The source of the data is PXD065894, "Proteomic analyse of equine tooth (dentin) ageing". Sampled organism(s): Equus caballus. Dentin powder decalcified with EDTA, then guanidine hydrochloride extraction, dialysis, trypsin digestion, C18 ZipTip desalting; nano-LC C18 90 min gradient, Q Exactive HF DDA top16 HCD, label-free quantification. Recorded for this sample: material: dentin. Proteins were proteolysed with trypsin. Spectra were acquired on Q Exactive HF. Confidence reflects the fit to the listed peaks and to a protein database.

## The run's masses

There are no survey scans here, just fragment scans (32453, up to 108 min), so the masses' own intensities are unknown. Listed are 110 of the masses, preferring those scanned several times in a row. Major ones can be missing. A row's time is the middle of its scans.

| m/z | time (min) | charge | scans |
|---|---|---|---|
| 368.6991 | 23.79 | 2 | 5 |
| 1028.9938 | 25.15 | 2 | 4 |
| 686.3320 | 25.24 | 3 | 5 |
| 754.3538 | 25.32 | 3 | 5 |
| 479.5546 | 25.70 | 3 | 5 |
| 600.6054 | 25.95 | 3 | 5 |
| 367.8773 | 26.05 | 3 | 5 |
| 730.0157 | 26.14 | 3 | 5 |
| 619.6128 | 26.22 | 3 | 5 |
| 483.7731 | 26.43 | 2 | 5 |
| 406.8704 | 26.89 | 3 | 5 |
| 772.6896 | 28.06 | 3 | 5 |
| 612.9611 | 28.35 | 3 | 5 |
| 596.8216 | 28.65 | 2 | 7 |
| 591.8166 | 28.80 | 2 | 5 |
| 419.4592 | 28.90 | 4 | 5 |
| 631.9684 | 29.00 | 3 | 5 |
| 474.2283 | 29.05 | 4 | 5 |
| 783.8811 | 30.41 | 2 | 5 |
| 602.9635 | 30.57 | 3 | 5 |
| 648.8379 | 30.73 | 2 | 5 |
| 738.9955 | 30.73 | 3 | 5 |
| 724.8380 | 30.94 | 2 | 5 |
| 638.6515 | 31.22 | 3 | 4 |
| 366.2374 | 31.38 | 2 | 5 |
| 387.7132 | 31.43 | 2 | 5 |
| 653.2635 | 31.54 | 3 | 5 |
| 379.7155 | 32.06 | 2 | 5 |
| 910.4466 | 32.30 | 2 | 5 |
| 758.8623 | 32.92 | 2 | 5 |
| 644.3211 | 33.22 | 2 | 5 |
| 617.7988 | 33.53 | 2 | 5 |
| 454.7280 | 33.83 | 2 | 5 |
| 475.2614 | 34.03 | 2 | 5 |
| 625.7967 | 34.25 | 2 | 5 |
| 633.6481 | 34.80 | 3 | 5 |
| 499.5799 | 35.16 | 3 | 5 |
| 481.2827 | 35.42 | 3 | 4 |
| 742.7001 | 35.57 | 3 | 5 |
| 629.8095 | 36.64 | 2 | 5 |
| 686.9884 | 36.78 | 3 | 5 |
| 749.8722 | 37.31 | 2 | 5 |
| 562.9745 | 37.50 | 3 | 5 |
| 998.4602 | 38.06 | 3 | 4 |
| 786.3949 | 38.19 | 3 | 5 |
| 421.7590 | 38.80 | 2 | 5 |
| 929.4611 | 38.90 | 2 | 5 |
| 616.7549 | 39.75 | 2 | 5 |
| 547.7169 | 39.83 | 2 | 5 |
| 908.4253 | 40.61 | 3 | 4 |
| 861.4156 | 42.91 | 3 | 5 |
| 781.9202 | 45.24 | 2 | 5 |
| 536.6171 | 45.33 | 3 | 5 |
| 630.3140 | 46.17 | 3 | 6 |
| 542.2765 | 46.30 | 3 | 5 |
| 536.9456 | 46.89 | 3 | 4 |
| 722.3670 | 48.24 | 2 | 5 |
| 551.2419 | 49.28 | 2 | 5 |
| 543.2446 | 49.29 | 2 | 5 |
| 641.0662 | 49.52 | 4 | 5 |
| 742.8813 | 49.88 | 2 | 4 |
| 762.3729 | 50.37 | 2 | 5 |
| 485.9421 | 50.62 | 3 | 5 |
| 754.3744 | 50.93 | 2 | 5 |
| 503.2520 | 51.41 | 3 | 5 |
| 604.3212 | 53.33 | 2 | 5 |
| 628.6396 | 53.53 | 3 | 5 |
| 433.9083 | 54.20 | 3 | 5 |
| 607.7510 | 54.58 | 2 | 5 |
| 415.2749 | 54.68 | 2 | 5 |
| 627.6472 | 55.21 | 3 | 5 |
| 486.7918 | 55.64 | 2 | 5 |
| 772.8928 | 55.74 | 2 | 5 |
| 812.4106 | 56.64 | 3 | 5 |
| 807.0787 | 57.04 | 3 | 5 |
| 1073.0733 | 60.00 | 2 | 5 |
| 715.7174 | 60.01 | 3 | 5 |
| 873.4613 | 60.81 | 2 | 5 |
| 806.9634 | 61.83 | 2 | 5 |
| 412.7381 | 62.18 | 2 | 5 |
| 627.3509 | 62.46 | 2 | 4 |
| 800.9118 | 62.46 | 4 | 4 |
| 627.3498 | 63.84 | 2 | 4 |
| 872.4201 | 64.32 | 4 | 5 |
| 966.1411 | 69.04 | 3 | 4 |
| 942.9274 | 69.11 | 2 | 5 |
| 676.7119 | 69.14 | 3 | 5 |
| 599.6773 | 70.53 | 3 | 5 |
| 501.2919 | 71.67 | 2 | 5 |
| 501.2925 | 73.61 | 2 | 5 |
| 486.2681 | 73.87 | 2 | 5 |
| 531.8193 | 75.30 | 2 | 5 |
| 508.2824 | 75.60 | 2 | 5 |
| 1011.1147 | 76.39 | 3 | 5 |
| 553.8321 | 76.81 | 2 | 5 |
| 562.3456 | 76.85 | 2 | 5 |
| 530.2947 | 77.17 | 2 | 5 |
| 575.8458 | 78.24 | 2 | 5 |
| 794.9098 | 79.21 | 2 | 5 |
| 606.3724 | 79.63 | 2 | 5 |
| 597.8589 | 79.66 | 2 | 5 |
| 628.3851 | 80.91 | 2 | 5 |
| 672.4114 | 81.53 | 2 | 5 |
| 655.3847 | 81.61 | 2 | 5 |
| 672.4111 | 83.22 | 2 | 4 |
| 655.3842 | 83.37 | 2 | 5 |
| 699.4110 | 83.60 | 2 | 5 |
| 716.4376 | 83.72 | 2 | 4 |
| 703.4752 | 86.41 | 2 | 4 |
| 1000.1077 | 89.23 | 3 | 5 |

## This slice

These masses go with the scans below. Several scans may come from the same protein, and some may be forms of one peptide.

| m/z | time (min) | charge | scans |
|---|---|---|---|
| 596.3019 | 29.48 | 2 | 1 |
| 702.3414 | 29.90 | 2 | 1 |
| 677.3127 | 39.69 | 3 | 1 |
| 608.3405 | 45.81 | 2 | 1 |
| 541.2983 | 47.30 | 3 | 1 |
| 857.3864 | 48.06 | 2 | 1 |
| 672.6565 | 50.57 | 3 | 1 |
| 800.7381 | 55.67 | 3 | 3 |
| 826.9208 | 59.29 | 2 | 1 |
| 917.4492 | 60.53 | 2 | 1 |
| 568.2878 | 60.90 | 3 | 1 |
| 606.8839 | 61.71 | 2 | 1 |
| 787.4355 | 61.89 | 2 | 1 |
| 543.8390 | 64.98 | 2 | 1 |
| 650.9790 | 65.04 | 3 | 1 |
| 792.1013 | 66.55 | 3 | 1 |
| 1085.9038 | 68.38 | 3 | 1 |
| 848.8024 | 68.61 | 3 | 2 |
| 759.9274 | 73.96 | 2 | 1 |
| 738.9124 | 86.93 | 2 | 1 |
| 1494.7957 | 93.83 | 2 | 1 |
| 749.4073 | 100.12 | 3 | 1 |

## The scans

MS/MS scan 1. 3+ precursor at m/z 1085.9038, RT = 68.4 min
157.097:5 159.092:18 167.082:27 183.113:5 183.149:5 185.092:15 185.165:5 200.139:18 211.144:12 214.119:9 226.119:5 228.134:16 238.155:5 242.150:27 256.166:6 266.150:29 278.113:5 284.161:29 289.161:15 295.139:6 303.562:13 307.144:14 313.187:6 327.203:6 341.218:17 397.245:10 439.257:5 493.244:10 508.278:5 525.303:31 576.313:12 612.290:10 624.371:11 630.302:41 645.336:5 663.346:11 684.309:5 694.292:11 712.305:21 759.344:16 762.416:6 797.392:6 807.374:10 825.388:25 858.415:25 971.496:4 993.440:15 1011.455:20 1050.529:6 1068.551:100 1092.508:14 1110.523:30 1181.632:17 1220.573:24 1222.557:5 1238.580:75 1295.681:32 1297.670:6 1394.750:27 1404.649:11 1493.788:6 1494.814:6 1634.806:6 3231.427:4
Peaks accounted for: 1068.551 y9 | 1238.580 b11 | 630.302 y5 | 1295.681 y11 | 525.303 int. PSVLQ | 1110.523 b10 | 284.161 int. PSV | 266.150 int. PSV-H2O | 167.082 int. PS-H2O | 1394.750 y12 | 242.150 int. LQ | 858.415 y7 | 825.388 b7 | 1220.573 b11-H2O | 712.305 b6 | 1011.455 b9 | 200.139 int. VQ-CO | 159.092 Imm-W | 341.218 int. VLQ | 1181.632 y10 | 759.344 y6 | 228.134 int. VQ | 993.440 b9-H2O | 185.092 int. PS | 307.144 y2 | 1092.508 b10-H2O | 211.144 int. LP | 576.313 int. PIVEH | 1404.649 b13-H2O | 624.371 int. PSVLQV | 694.292 b6-H2O | 663.346 int. PIVEHS | 612.290 y5-H2O | 807.374 b7-H2O | 493.244 y4 | 397.245 int. PSVL | 214.119 int. VN | 313.187 int. VVN | 327.203 int. QVV | 797.392 a7 | 1634.806 b15 | 183.149 int. LP-CO | 157.097 int. PS-CO | 684.309 a6 | 439.257 int. PIVE | 226.119 int. QP | 971.496 y8
Leading candidate: ETWTGHIGEVQPSVLQVVNLPIVEHSVC[+57.0215]K (confident)
Protein: Prothrombin (F2, F7BFJ1)

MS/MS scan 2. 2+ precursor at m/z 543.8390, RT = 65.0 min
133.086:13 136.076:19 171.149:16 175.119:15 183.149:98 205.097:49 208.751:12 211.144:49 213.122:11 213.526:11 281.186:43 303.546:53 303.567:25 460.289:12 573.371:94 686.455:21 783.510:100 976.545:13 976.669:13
Peaks accounted for: 783.510 y7 | 183.149 int. PI-CO | 573.371 y5 | 205.097 b2 | 211.144 int. PI | 686.455 y6 | 175.119 y1 | 460.289 y4
Leading candidate: FGVPIITLAR (confident)
Protein: Carboxylic ester hydrolase (LOC100050685, A0A9L0SFT5)

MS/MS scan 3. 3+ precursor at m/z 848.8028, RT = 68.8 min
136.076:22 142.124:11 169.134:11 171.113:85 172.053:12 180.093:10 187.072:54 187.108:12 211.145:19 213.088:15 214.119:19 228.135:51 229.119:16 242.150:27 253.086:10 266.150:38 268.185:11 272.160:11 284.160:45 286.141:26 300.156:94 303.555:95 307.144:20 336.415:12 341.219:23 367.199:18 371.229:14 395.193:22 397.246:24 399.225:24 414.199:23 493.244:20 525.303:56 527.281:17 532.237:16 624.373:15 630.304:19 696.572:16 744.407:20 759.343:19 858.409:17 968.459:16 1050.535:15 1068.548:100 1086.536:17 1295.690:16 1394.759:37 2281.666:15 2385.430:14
Relative to scan 1, the neutral mass is about 711.30 Da lighter. Recurring here: that scan's y2, y4, y5, y6, y7, y9, y11 and y12. Shifted by that mass: that scan's b9 to 300.156 (b3 here), b10 to 399.225 (b4 here), b11 to 527.281 (b5 here).
Peaks accounted for: 1068.548 y9 | 300.156 b3 | 171.113 b2 | 525.303 int. PSVLQ | 284.160 int. PSV | 266.150 int. PSV-H2O | 1394.759 y12 | 286.141 int. GEV | 397.246 int. PSVL | 399.225 b4 | 414.199 int. GEVQ | 341.219 int. VLQ | 493.244 y4 | 307.144 y2 | 759.343 y6 | 630.304 y5 | 527.281 b5 | 858.409 y7 | 1295.690 y11 | 1050.535 y9-H2O | 624.373 int. PSVLQV | 371.229 a4 | 272.160 a3
Leading candidate: IGEVQPSVLQVVNLPIVEHSVC[+57.0215]K (confident)
Protein: Prothrombin (F2, F7BFJ1)

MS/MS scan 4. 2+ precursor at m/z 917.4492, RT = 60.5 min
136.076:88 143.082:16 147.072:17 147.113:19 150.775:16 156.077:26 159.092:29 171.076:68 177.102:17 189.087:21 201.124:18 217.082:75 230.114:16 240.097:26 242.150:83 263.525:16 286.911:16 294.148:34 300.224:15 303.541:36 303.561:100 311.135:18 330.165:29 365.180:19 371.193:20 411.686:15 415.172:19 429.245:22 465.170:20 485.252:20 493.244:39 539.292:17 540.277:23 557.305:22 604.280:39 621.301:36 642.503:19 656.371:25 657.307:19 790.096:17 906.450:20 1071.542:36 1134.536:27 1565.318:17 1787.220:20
Peaks accounted for: 217.082 b2 | 493.244 y4 | 604.280 y5-NH3 | 621.301 y5 | 294.148 y2 | 159.092 Imm-W | 330.165 b3 | 1134.536 y9 | 656.371 y6-CH4SO | 429.245 y4-CH4SO | 557.305 y5-CH4SO | 189.087 a2 | 371.193 int. LQE | 485.252 int. WVQA | 906.450 y7 | 415.172 int. NNW | 147.113 y1
Leading candidate: TDLQEINNWVQAQM[+15.9949]K (confident)
Protein: Serpin family F member 1 (SERPINF1, A0A9L0TIY3)

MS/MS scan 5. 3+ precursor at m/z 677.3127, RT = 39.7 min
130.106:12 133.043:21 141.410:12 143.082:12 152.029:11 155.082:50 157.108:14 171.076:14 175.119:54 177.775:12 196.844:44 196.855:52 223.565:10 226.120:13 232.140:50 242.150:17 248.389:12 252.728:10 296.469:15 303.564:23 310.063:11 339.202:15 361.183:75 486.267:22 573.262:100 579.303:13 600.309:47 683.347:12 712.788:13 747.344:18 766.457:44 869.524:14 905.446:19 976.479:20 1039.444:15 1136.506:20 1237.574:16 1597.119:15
Peaks accounted for: 573.262 y5 | 361.183 y3 | 175.119 y1 | 232.140 y2 | 600.309 b5 | 486.267 b4 | 133.043 Imm-C(cam) | 976.479 y9 | 1136.506 y10 | 905.446 y8 | 747.344 b6 | 157.108 y1-H2O | 683.347 y6-H2O
Leading candidate: RITDNM[+15.9949]FC[+57.0215]AGFKPDEGR (confident)
Protein: Prothrombin (F2, F7BFJ1)

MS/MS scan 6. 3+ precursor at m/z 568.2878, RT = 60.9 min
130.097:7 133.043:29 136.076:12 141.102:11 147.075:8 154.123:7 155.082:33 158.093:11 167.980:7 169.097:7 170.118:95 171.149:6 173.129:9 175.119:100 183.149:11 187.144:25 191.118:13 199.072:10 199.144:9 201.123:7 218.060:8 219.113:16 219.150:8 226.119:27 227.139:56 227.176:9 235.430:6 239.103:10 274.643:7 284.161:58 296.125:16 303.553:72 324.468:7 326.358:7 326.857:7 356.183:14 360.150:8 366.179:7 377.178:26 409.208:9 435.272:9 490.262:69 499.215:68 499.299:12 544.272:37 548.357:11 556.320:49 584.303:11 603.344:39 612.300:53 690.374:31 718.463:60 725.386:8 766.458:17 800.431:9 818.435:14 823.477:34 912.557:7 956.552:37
Peaks accounted for: 175.119 y1 | 490.262 y4 | 499.215 b4 | 612.300 b5 | 603.344 y5 | 690.374 y6 | 133.043 Imm-C(cam) | 377.178 y3 | 818.435 y8 | 158.093 y1-NH3 | 584.303 a5 | 800.431 y8-H2O | 360.150 y3-NH3 | 725.386 b6
Leading candidate: [+57.0215]-SPQELLC[+57.0215]GASLISDR (likely)
Protein: Prothrombin (F2, F7BFJ1), if the peptide is right

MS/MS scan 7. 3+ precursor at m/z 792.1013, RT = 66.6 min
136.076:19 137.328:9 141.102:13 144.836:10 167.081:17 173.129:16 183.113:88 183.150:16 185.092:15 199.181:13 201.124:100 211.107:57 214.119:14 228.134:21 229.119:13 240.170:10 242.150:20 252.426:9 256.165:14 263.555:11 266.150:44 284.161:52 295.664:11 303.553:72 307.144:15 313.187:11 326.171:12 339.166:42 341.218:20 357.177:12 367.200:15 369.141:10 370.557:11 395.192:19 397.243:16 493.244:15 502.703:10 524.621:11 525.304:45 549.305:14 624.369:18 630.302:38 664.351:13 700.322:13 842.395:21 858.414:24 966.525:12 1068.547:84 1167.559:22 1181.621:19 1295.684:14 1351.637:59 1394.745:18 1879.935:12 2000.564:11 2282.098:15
Compared with scan 3, the neutral mass is about 170.10 Da lighter. The peaks in common include that scan's y2, y4, y5, y7, y9, y11 and y12. Shifted by that mass: scan 3's b4 to 229.119 (b2 here), b5 to 357.177 (b3 here).
Peaks accounted for: 201.124 a2 | 1068.547 y9 | 211.107 b2-H2O | 284.161 int. PSV | 525.304 int. PSVLQ | 266.150 int. PSV-H2O | 339.166 b3-H2O | 630.302 y5 | 858.414 y7 | 341.218 int. VLQ | 1181.621 y10 | 624.369 int. PSVLQV | 1394.745 y12 | 397.243 int. PSVL | 493.244 y4 | 307.144 y2 | 1295.684 y11 | 229.119 b2 | 357.177 b3 | 313.187 int. VVN
Leading candidate: EVQPSVLQVVNLPIVEHSVC[+57.0215]K (confident)
Protein: Prothrombin (F2, F7BFJ1)

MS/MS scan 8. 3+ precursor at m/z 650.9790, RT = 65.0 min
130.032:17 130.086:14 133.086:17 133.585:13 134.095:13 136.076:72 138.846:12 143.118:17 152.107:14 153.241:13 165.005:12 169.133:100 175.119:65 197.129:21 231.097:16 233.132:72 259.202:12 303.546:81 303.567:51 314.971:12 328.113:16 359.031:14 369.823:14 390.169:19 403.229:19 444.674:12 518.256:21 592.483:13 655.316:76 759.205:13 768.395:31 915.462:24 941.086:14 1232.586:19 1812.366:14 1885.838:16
Peaks accounted for: 655.316 y5 | 233.132 a2 | 175.119 y1 | 768.395 y6 | 915.462 y7 | 197.129 b2-CH4SO | 518.256 y4 | 390.169 b3 | 403.229 y3 | 1232.586 y10
Leading candidate: M[+15.9949]IEESLTSEFLHDIDR (confident)
Protein: Serpin family F member 1 (SERPINF1, A0A9L0TIY3)

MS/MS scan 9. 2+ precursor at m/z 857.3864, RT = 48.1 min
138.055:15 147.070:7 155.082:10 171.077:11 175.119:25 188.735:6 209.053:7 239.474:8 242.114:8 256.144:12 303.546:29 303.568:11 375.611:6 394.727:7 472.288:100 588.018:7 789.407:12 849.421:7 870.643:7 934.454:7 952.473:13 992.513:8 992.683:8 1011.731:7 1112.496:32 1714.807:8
Peaks accounted for: 472.288 y4 | 1112.496 y9 | 175.119 y1 | 952.473 y8 | 789.407 y7 | 155.082 int. GP | 242.114 int. SGP | 934.454 y8-H2O
Leading candidate: SSSGPWC[+57.0215]YTTDPTVR (probable)
Protein: Prothrombin (F2, F7BFJ1)

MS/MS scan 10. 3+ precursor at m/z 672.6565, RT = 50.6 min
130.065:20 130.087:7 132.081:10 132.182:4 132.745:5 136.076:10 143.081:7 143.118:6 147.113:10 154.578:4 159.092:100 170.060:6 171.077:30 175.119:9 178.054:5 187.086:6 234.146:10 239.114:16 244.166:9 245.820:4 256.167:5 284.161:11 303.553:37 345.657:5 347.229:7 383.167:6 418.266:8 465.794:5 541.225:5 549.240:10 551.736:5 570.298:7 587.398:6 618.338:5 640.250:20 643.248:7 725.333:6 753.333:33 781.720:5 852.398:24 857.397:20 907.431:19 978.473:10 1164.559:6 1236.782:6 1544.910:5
Peaks accounted for: 159.092 Imm-W | 753.333 b7 | 852.398 b8 | 640.250 b6 | 907.431 y9 | 239.114 b2 | 978.473 y10 | 234.146 y2 | 147.113 y1 | 418.266 y4 | 130.087 y1-NH3 | 347.229 y3 | 383.167 b4 | 1164.559 y11
Leading candidate: THGSPC[+57.0215]LVWASSDAEALSK (confident)
Protein: Prothrombin (F2, F7BFJ1)

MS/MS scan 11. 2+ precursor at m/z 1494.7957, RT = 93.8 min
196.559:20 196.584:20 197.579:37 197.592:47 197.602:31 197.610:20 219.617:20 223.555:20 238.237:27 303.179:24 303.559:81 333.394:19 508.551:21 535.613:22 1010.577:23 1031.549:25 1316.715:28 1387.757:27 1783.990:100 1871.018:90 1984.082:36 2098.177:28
Peaks accounted for: 1783.990 y18 | 1871.018 y19 | 1984.082 y20 | 1316.715 y13 | 1387.757 y14 | 1031.549 y10 | 303.179 y2
Leading candidate: SSM[+15.9949]SPTANVLLSPLSVATALSALSLGAEQR via the M+1 peak (possible) / SSMSP[+15.9949]TANVLLSPLSVATALSALSLGAEQR via the M+1 peak (unlikely)
Positional isomers that this scan does not fully resolve.
Protein: Serpin family F member 1 (SERPINF1, A0A9L0TIY3), if the peptide is right

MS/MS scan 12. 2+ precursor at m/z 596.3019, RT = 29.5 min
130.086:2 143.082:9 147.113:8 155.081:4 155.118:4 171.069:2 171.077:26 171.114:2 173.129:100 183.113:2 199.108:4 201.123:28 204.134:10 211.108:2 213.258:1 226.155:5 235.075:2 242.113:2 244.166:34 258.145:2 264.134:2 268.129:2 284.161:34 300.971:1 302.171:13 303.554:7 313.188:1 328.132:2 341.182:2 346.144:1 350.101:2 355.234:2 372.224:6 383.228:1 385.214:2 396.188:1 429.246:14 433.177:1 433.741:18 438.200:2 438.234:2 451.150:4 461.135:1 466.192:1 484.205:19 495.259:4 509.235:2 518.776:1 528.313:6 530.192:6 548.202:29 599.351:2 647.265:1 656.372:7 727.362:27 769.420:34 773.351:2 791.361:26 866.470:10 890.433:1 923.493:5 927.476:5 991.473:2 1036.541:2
Peaks accounted for: 173.129 a2 | 244.166 y2 | 284.161 b3-H2O | 548.202 int. PTM[+15.9949]SD | 201.123 b2 | 727.362 y7-CH4SO | 791.361 y7 | 302.171 b3 | 147.113 y1 | 927.476 y9-CH4SO | 226.155 y2-H2O | 199.108 int. PT | 451.150 int. TM[+15.9949]SD | 235.075 int. M[+15.9949]S | 130.086 y1-NH3 | 991.473 y9 | 350.101 int. M[+15.9949]SD | 328.132 int. PTM[+15.9949]-H2O | 171.114 int. PT-CO | 183.113 b2-H2O | 341.182 y3-H2O | 773.351 y7-H2O | 433.177 int. PTM[+15.9949]S | 890.433 y8 | 396.188 y7²⁺ | 346.144 int. PTM[+15.9949] | 383.228 b4-H2O
Leading candidate: TVTVPTM[+15.9949]SDPK (confident)
Protein: Serpin family F member 1 (SERPINF1, A0A9L0TIY3)

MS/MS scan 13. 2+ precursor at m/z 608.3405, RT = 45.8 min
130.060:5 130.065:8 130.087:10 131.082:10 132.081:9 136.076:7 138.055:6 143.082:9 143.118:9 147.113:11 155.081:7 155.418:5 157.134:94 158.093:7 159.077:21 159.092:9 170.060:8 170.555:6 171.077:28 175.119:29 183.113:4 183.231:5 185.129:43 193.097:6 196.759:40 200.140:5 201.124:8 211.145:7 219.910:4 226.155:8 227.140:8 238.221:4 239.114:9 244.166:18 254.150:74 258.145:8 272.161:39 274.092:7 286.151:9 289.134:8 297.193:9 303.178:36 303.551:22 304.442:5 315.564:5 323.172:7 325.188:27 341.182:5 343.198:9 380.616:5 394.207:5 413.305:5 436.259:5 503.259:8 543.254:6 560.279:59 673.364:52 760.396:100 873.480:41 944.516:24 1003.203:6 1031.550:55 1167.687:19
Peaks accounted for: 760.396 y7 | 157.134 a2 | 254.150 b3-H2O | 560.279 y5 | 1031.550 y10 | 673.364 y6 | 185.129 b2 | 873.480 y8 | 272.161 b3 | 303.178 y2 | 175.119 y1 | 325.188 b4-H2O | 944.516 y9 | 159.077 int. SA | 244.166 a3 | 131.082 int. SA-CO | 286.151 y2-NH3 | 343.198 b4 | 503.259 y4 | 201.124 int. LS | 258.145 int. SLG | 158.093 y1-NH3 | 543.254 y5-NH3 | 183.113 int. LS-H2O
Leading candidate: ALSALSLGAEQR (confident)
Protein: Serpin family F member 1 (SERPINF1, A0A9L0TIY3)

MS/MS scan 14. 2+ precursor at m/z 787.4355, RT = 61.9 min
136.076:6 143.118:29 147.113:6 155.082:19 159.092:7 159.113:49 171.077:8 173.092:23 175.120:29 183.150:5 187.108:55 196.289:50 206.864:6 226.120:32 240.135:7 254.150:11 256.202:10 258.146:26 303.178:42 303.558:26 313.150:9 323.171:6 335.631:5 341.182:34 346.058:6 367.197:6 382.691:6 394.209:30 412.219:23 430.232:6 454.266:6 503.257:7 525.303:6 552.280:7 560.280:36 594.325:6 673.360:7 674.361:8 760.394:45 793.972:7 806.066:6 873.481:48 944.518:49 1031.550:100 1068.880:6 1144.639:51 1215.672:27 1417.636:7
Compared with scan 13, this peptide measures about 358.19 Da heavier. Shared peaks include scan 13's y2, y4, y5, y6, y7, y8, y9 and y10.
Peaks accounted for: 1031.550 y10 | 187.108 b2 | 1144.639 y11 | 159.113 a2 | 944.518 y9 | 873.481 y8 | 760.394 y7 | 303.178 y2 | 560.280 y5 | 341.182 b4-H2O | 175.120 y1 | 1215.672 y12 | 258.146 b3 | 412.219 b5-H2O | 173.092 int. AT | 155.082 int. AT-H2O | 673.360 y6 | 240.135 b3-H2O | 503.257 y4 | 525.303 b6-H2O | 430.232 b5
Leading candidate: SVATALSALSLGAEQR (confident)
Protein: Serpin family F member 1 (SERPINF1, A0A9L0TIY3)

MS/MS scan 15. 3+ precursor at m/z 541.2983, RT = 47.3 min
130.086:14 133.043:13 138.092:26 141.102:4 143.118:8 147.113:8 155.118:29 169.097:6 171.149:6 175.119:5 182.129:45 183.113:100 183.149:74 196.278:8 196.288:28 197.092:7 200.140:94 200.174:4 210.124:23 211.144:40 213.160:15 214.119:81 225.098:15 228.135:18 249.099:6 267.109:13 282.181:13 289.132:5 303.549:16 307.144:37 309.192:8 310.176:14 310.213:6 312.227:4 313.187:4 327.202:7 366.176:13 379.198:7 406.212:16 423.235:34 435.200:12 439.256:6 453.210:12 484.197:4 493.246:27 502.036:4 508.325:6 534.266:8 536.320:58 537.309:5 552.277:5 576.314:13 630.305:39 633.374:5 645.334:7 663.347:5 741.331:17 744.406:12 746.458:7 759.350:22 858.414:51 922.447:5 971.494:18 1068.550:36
Against scan 7, this peptide measures about 752.41 Da lighter. The peaks in common include that scan's y2, y4, y5, y7 and y9.
Peaks accounted for: 200.140 a2 | 214.119 int. VN | 183.149 int. LP-CO | 536.320 b5-H2O | 858.414 y7 | 211.144 int. LP | 630.305 y5 | 307.144 y2 | 1068.550 y9 | 423.235 b4-H2O | 493.246 y4 | 210.124 b2-H2O | 759.350 y6 | 971.494 y8 | 228.135 b2 | 741.331 y6-H2O | 406.212 y3 | 213.160 int. IV | 225.098 int. HS | 130.086 y1-NH3 | 310.176 b3-NH3 | 267.109 int. EH | 576.314 int. PIVEH | 133.043 Imm-C(cam) | 366.176 int. VEH | 453.210 int. VEHS | 147.113 y1 | 309.192 b3-H2O | 327.202 b3 | 746.458 b7-H2O | 310.213 int. PIV | 439.256 int. PIVE | 249.099 int. EH-H2O | 663.347 int. PIVEHS | 289.132 y2-H2O | 537.309 b5-NH3 | 633.374 b6-H2O | 484.197 int. HSVC[+57.0215] | 313.187 int. VVN
Leading candidate: QVVNLPIVEHSVC[+57.0215]K (confident)
Protein: Prothrombin (F2, F7BFJ1)

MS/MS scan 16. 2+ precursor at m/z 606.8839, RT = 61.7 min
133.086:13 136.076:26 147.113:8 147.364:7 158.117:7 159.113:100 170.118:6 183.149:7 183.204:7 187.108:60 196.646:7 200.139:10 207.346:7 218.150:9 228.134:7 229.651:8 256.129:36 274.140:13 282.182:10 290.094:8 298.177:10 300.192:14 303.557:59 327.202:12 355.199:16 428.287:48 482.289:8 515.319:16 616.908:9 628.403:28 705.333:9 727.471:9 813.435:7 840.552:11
Peaks accounted for: 159.113 a2 | 187.108 b2 | 428.287 y4 | 256.129 b3-H2O | 628.403 y6 | 515.319 y5 | 355.199 b4-H2O | 300.192 int. SVL | 274.140 b3 | 840.552 y8 | 298.177 int. LSP | 282.182 int. PLA | 200.139 y2-H2O | 218.150 y2 | 727.471 y7 | 147.113 y1
Leading candidate: SVSVLVLSPLAK (confident)
Protein: Carboxylic ester hydrolase (LOC100050685, A0A9L0SFT5)

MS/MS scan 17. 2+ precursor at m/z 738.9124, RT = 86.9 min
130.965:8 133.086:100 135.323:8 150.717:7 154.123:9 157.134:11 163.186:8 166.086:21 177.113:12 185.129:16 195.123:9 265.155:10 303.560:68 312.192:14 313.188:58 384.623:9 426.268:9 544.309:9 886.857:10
Peaks accounted for: 313.188 b3 | 166.086 y1 | 185.129 b2 | 312.192 int. PLT | 157.134 a2 | 265.155 y2 | 426.268 b4
Leading candidate: IAQLPLTGSMSIVF (probable)
Protein: Serpin family F member 1 (SERPINF1, A0A9L0TIY3)

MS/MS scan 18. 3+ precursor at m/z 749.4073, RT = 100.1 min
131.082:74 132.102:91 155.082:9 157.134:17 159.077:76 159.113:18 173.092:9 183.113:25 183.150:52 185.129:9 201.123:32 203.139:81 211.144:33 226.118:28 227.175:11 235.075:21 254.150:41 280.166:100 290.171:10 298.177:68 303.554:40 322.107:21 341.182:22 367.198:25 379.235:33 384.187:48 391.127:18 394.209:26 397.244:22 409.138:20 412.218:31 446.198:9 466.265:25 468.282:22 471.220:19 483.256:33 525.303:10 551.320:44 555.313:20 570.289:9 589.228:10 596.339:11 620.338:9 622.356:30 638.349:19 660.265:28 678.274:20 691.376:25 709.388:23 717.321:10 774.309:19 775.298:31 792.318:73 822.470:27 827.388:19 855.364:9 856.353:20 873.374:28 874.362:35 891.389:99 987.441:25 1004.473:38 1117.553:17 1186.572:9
Peaks accounted for: 280.166 int. LSP-H2O | 891.389 b9 | 132.102 y1 | 203.139 y2 | 792.318 b8 | 298.177 int. LSP | 384.187 int. PTAN | 1004.473 b10 | 874.362 b9-NH3 | 483.256 int. PTANV | 775.298 b8-NH3 | 873.374 b9-H2O | 660.265 b7-H2O | 987.441 b10-NH3 | 397.244 int. PLSV | 468.282 int. PLSVA | 322.107 b3 | 678.274 b7 | 409.138 b4 | 774.309 b8-H2O | 827.388 b9-CH4SO | 391.127 b4-H2O | 1117.553 b11 | 596.339 int. PTANVL | 589.228 b6-H2O | 290.171 y3 | 1186.572 b12-H2O | 185.129 y2-H2O
Leading candidate: SSM[+15.9949]SPTANVLLSPLSVATALSAL (probable)
Protein: Serpin family F member 1 (SERPINF1, A0A9L0TIY3)

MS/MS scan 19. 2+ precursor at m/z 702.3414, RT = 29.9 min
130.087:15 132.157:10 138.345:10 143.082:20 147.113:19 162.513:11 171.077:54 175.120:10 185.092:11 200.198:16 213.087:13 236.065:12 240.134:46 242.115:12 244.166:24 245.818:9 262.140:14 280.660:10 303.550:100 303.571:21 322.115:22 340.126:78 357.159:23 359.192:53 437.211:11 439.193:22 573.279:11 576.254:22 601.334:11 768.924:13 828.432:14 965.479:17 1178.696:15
Peaks accounted for: 340.126 b3 | 359.192 y3 | 357.159 int. PVC[+57.0215] | 439.193 b4 | 322.115 b3-H2O | 576.254 b5 | 147.113 y1 | 965.479 y8 | 130.087 y1-NH3 | 262.140 y2 | 828.432 y7
Leading candidate: SDHVHPVC[+57.0215]LPDK (confident)
Protein: Prothrombin (F2, F7BFJ1)

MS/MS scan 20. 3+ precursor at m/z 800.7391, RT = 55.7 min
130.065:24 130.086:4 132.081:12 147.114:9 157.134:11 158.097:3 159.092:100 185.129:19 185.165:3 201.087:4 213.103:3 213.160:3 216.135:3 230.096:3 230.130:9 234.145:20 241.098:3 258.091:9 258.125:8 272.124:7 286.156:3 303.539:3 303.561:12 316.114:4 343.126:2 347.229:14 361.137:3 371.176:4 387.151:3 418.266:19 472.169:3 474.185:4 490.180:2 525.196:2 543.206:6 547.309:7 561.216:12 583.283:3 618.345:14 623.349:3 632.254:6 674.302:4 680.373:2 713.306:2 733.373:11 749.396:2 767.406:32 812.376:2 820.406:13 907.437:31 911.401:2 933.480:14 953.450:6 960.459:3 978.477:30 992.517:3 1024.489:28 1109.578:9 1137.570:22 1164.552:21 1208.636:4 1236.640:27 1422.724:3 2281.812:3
Relative to scan 10, the neutral mass is about 384.25 Da heavier. The peaks in common include that scan's y1, y2, y3, y4, y9, y10 and y11. Shifted by that mass: that scan's b2 to 623.349 (b6 here), b4 to 767.406 (b8 here), b6 to 1024.489 (b10 here), b7 to 1137.570 (b11 here), b8 to 1236.640 (b12 here).
Peaks accounted for: 159.092 Imm-W | 767.406 b8 | 907.437 y9 | 978.477 y10 | 1024.489 b10 | 1236.640 b12 | 1137.570 b11 | 1164.552 y11 | 234.145 y2 | 185.129 b2 | 418.266 y4 | 347.229 y3 | 618.345 y6 | 820.406 y8 | 733.373 y7 | 157.134 a2 | 230.130 int. WA-CO | 258.091 int. PC[+57.0215] | 1109.578 a11 | 147.114 y1 | 258.125 int. WA | 547.309 y5 | 272.124 int. AEA | 130.086 y1-NH3 | 201.087 int. AE | 371.176 int. PC[+57.0215]L | 316.114 int. DAE | 216.135 y2-H2O | 387.151 int. DAEA | 623.349 b6 | 230.096 int. PC[+57.0215]-CO | 960.459 y10-H2O | 185.165 int. LV-CO | 361.137 int. ASSD | 286.156 int. VW | 213.160 int. LV | 1422.724 b13 | 680.373 b7 | 749.396 b8-H2O
Leading candidate: LAVTTHGSPC[+57.0215]LVWASSDAEALSK (confident)
Protein: Prothrombin (F2, F7BFJ1)

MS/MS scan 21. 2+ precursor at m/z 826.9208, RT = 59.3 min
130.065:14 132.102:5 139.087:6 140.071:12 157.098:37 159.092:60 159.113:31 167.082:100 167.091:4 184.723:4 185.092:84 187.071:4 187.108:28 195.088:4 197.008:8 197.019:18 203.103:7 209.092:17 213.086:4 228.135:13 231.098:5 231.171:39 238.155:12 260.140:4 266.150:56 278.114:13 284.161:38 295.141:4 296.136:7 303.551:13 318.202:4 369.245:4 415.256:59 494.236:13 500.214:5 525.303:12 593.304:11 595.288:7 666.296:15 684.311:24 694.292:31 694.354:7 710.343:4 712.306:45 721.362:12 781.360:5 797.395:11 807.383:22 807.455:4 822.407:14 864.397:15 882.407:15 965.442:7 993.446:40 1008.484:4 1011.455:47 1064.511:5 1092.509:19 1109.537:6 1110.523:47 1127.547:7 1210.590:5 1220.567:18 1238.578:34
Compared with scan 1, this peptide measures about 1602.86 Da lighter. Recurring here: that scan's b6, b9, b10 and b11.
Peaks accounted for: 167.082 int. PS-H2O | 185.092 int. PS | 159.092 Imm-W | 415.256 y4 | 266.150 int. PSV-H2O | 1011.455 b9 | 1110.523 b10 | 712.306 b6 | 993.446 b9-H2O | 231.171 y2 | 284.161 int. PSV | 157.098 int. PS-CO | 1238.578 b11 | 694.292 b6-H2O | 159.113 int. SV-CO | 187.108 int. SV | 684.311 a6 | 807.383 b7-H2O | 1092.509 b10-H2O | 1220.567 b11-H2O | 864.397 b8-H2O | 882.407 b8 | 228.135 int. VQ | 525.303 y5-H2O | 296.136 int. TGH | 203.103 a2 | 132.102 y1 | 1210.590 a11 | 231.098 b2 | 500.214 b4-H2O | 318.202 y3 | 187.071 int. GE | 195.088 int. GH | 213.086 b2-H2O
Leading candidate: ETWTGHIGEVQPSVL (confident)
Protein: Prothrombin (F2, F7BFJ1)

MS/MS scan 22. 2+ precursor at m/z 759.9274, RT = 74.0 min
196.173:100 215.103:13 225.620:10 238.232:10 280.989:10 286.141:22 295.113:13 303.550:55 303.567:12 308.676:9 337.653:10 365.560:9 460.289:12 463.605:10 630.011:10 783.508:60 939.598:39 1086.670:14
Peaks accounted for: 783.508 y7 | 939.598 y9 | 286.141 b3 | 1086.670 y10 | 460.289 y4
Leading candidate: GDLM[+15.9949]FGVPIITLAR (probable)
Protein: Carboxylic ester hydrolase (LOC100050685, A0A9L0SFT5)

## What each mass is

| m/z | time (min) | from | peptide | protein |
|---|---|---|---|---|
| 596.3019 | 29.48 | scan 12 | TVTVPTM[+15.9949]SDPK | SERPINF1 |
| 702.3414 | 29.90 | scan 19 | SDHVHPVC[+57.0215]LPDK | Prothrombin (F7BFJ1) |
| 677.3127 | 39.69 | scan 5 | RITDNM[+15.9949]FC[+57.0215]AGFKPDEGR | Prothrombin (F7BFJ1) |
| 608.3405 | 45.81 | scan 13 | ALSALSLGAEQR | SERPINF1 |
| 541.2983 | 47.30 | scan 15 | QVVNLPIVEHSVC[+57.0215]K | Prothrombin (F7BFJ1) |
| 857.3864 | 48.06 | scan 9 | SSSGPWC[+57.0215]YTTDPTVR | Prothrombin (F7BFJ1) |
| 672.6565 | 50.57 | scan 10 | THGSPC[+57.0215]LVWASSDAEALSK | Prothrombin (F7BFJ1) |
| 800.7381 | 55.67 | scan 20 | LAVTTHGSPC[+57.0215]LVWASSDAEALSK | Prothrombin (F7BFJ1) |
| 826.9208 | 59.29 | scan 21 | ETWTGHIGEVQPSVL | Prothrombin (F7BFJ1) |
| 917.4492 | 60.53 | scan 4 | TDLQEINNWVQAQM[+15.9949]K | SERPINF1 |
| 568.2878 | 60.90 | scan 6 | [+57.0215]-SPQELLC[+57.0215]GASLISDR (uncertain) | Prothrombin (F7BFJ1), if the peptide is right |
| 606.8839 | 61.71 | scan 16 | SVSVLVLSPLAK | Carboxylic ester hydrolase (A0A9L0SFT5) |
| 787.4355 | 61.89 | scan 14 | SVATALSALSLGAEQR | SERPINF1 |
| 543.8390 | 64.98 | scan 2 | FGVPIITLAR | Carboxylic ester hydrolase (A0A9L0SFT5) |
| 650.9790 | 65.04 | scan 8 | M[+15.9949]IEESLTSEFLHDIDR | SERPINF1 |
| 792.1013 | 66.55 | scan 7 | EVQPSVLQVVNLPIVEHSVC[+57.0215]K | Prothrombin (F7BFJ1) |
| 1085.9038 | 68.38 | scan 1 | ETWTGHIGEVQPSVLQVVNLPIVEHSVC[+57.0215]K | Prothrombin (F7BFJ1) |
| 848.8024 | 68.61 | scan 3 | IGEVQPSVLQVVNLPIVEHSVC[+57.0215]K | Prothrombin (F7BFJ1) |
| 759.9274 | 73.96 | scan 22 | GDLM[+15.9949]FGVPIITLAR | Carboxylic ester hydrolase (A0A9L0SFT5) |
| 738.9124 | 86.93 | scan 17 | IAQLPLTGSMSIVF | SERPINF1 |
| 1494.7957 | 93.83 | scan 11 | SSM[+15.9949]SPTANVLLSPLSVATALSALSLGAEQR via the M+1 peak (only a guess) | SERPINF1, if the peptide is right |
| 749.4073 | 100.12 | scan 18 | SSM[+15.9949]SPTANVLLSPLSVATALSAL | SERPINF1 |

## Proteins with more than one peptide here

- Scans 1, 3, 5, 7, 9, 10, 15, 19, 20 and 21: 10 peptides of Prothrombin (F2, F7BFJ1). These scans cover residues 164-178, 225-247, 475-486, 509-537 and 543-559 of its 622 residues. Scan 6 may belong here too.
- Scans 2, 16 and 22: 3 peptides of Carboxylic ester hydrolase (LOC100050685, A0A9L0SFT5). These scans cover residues 227-238 and 408-421 of its 550 residues.
- Scans 4, 8, 12, 13, 14, 17 and 18: 7 peptides of Serpin family F member 1 (SERPINF1, A0A9L0TIY3). These scans cover residues 79-108, 184-198, 247-257, 272-285 and 297-312 of its 426 residues. Scan 11 may belong here too.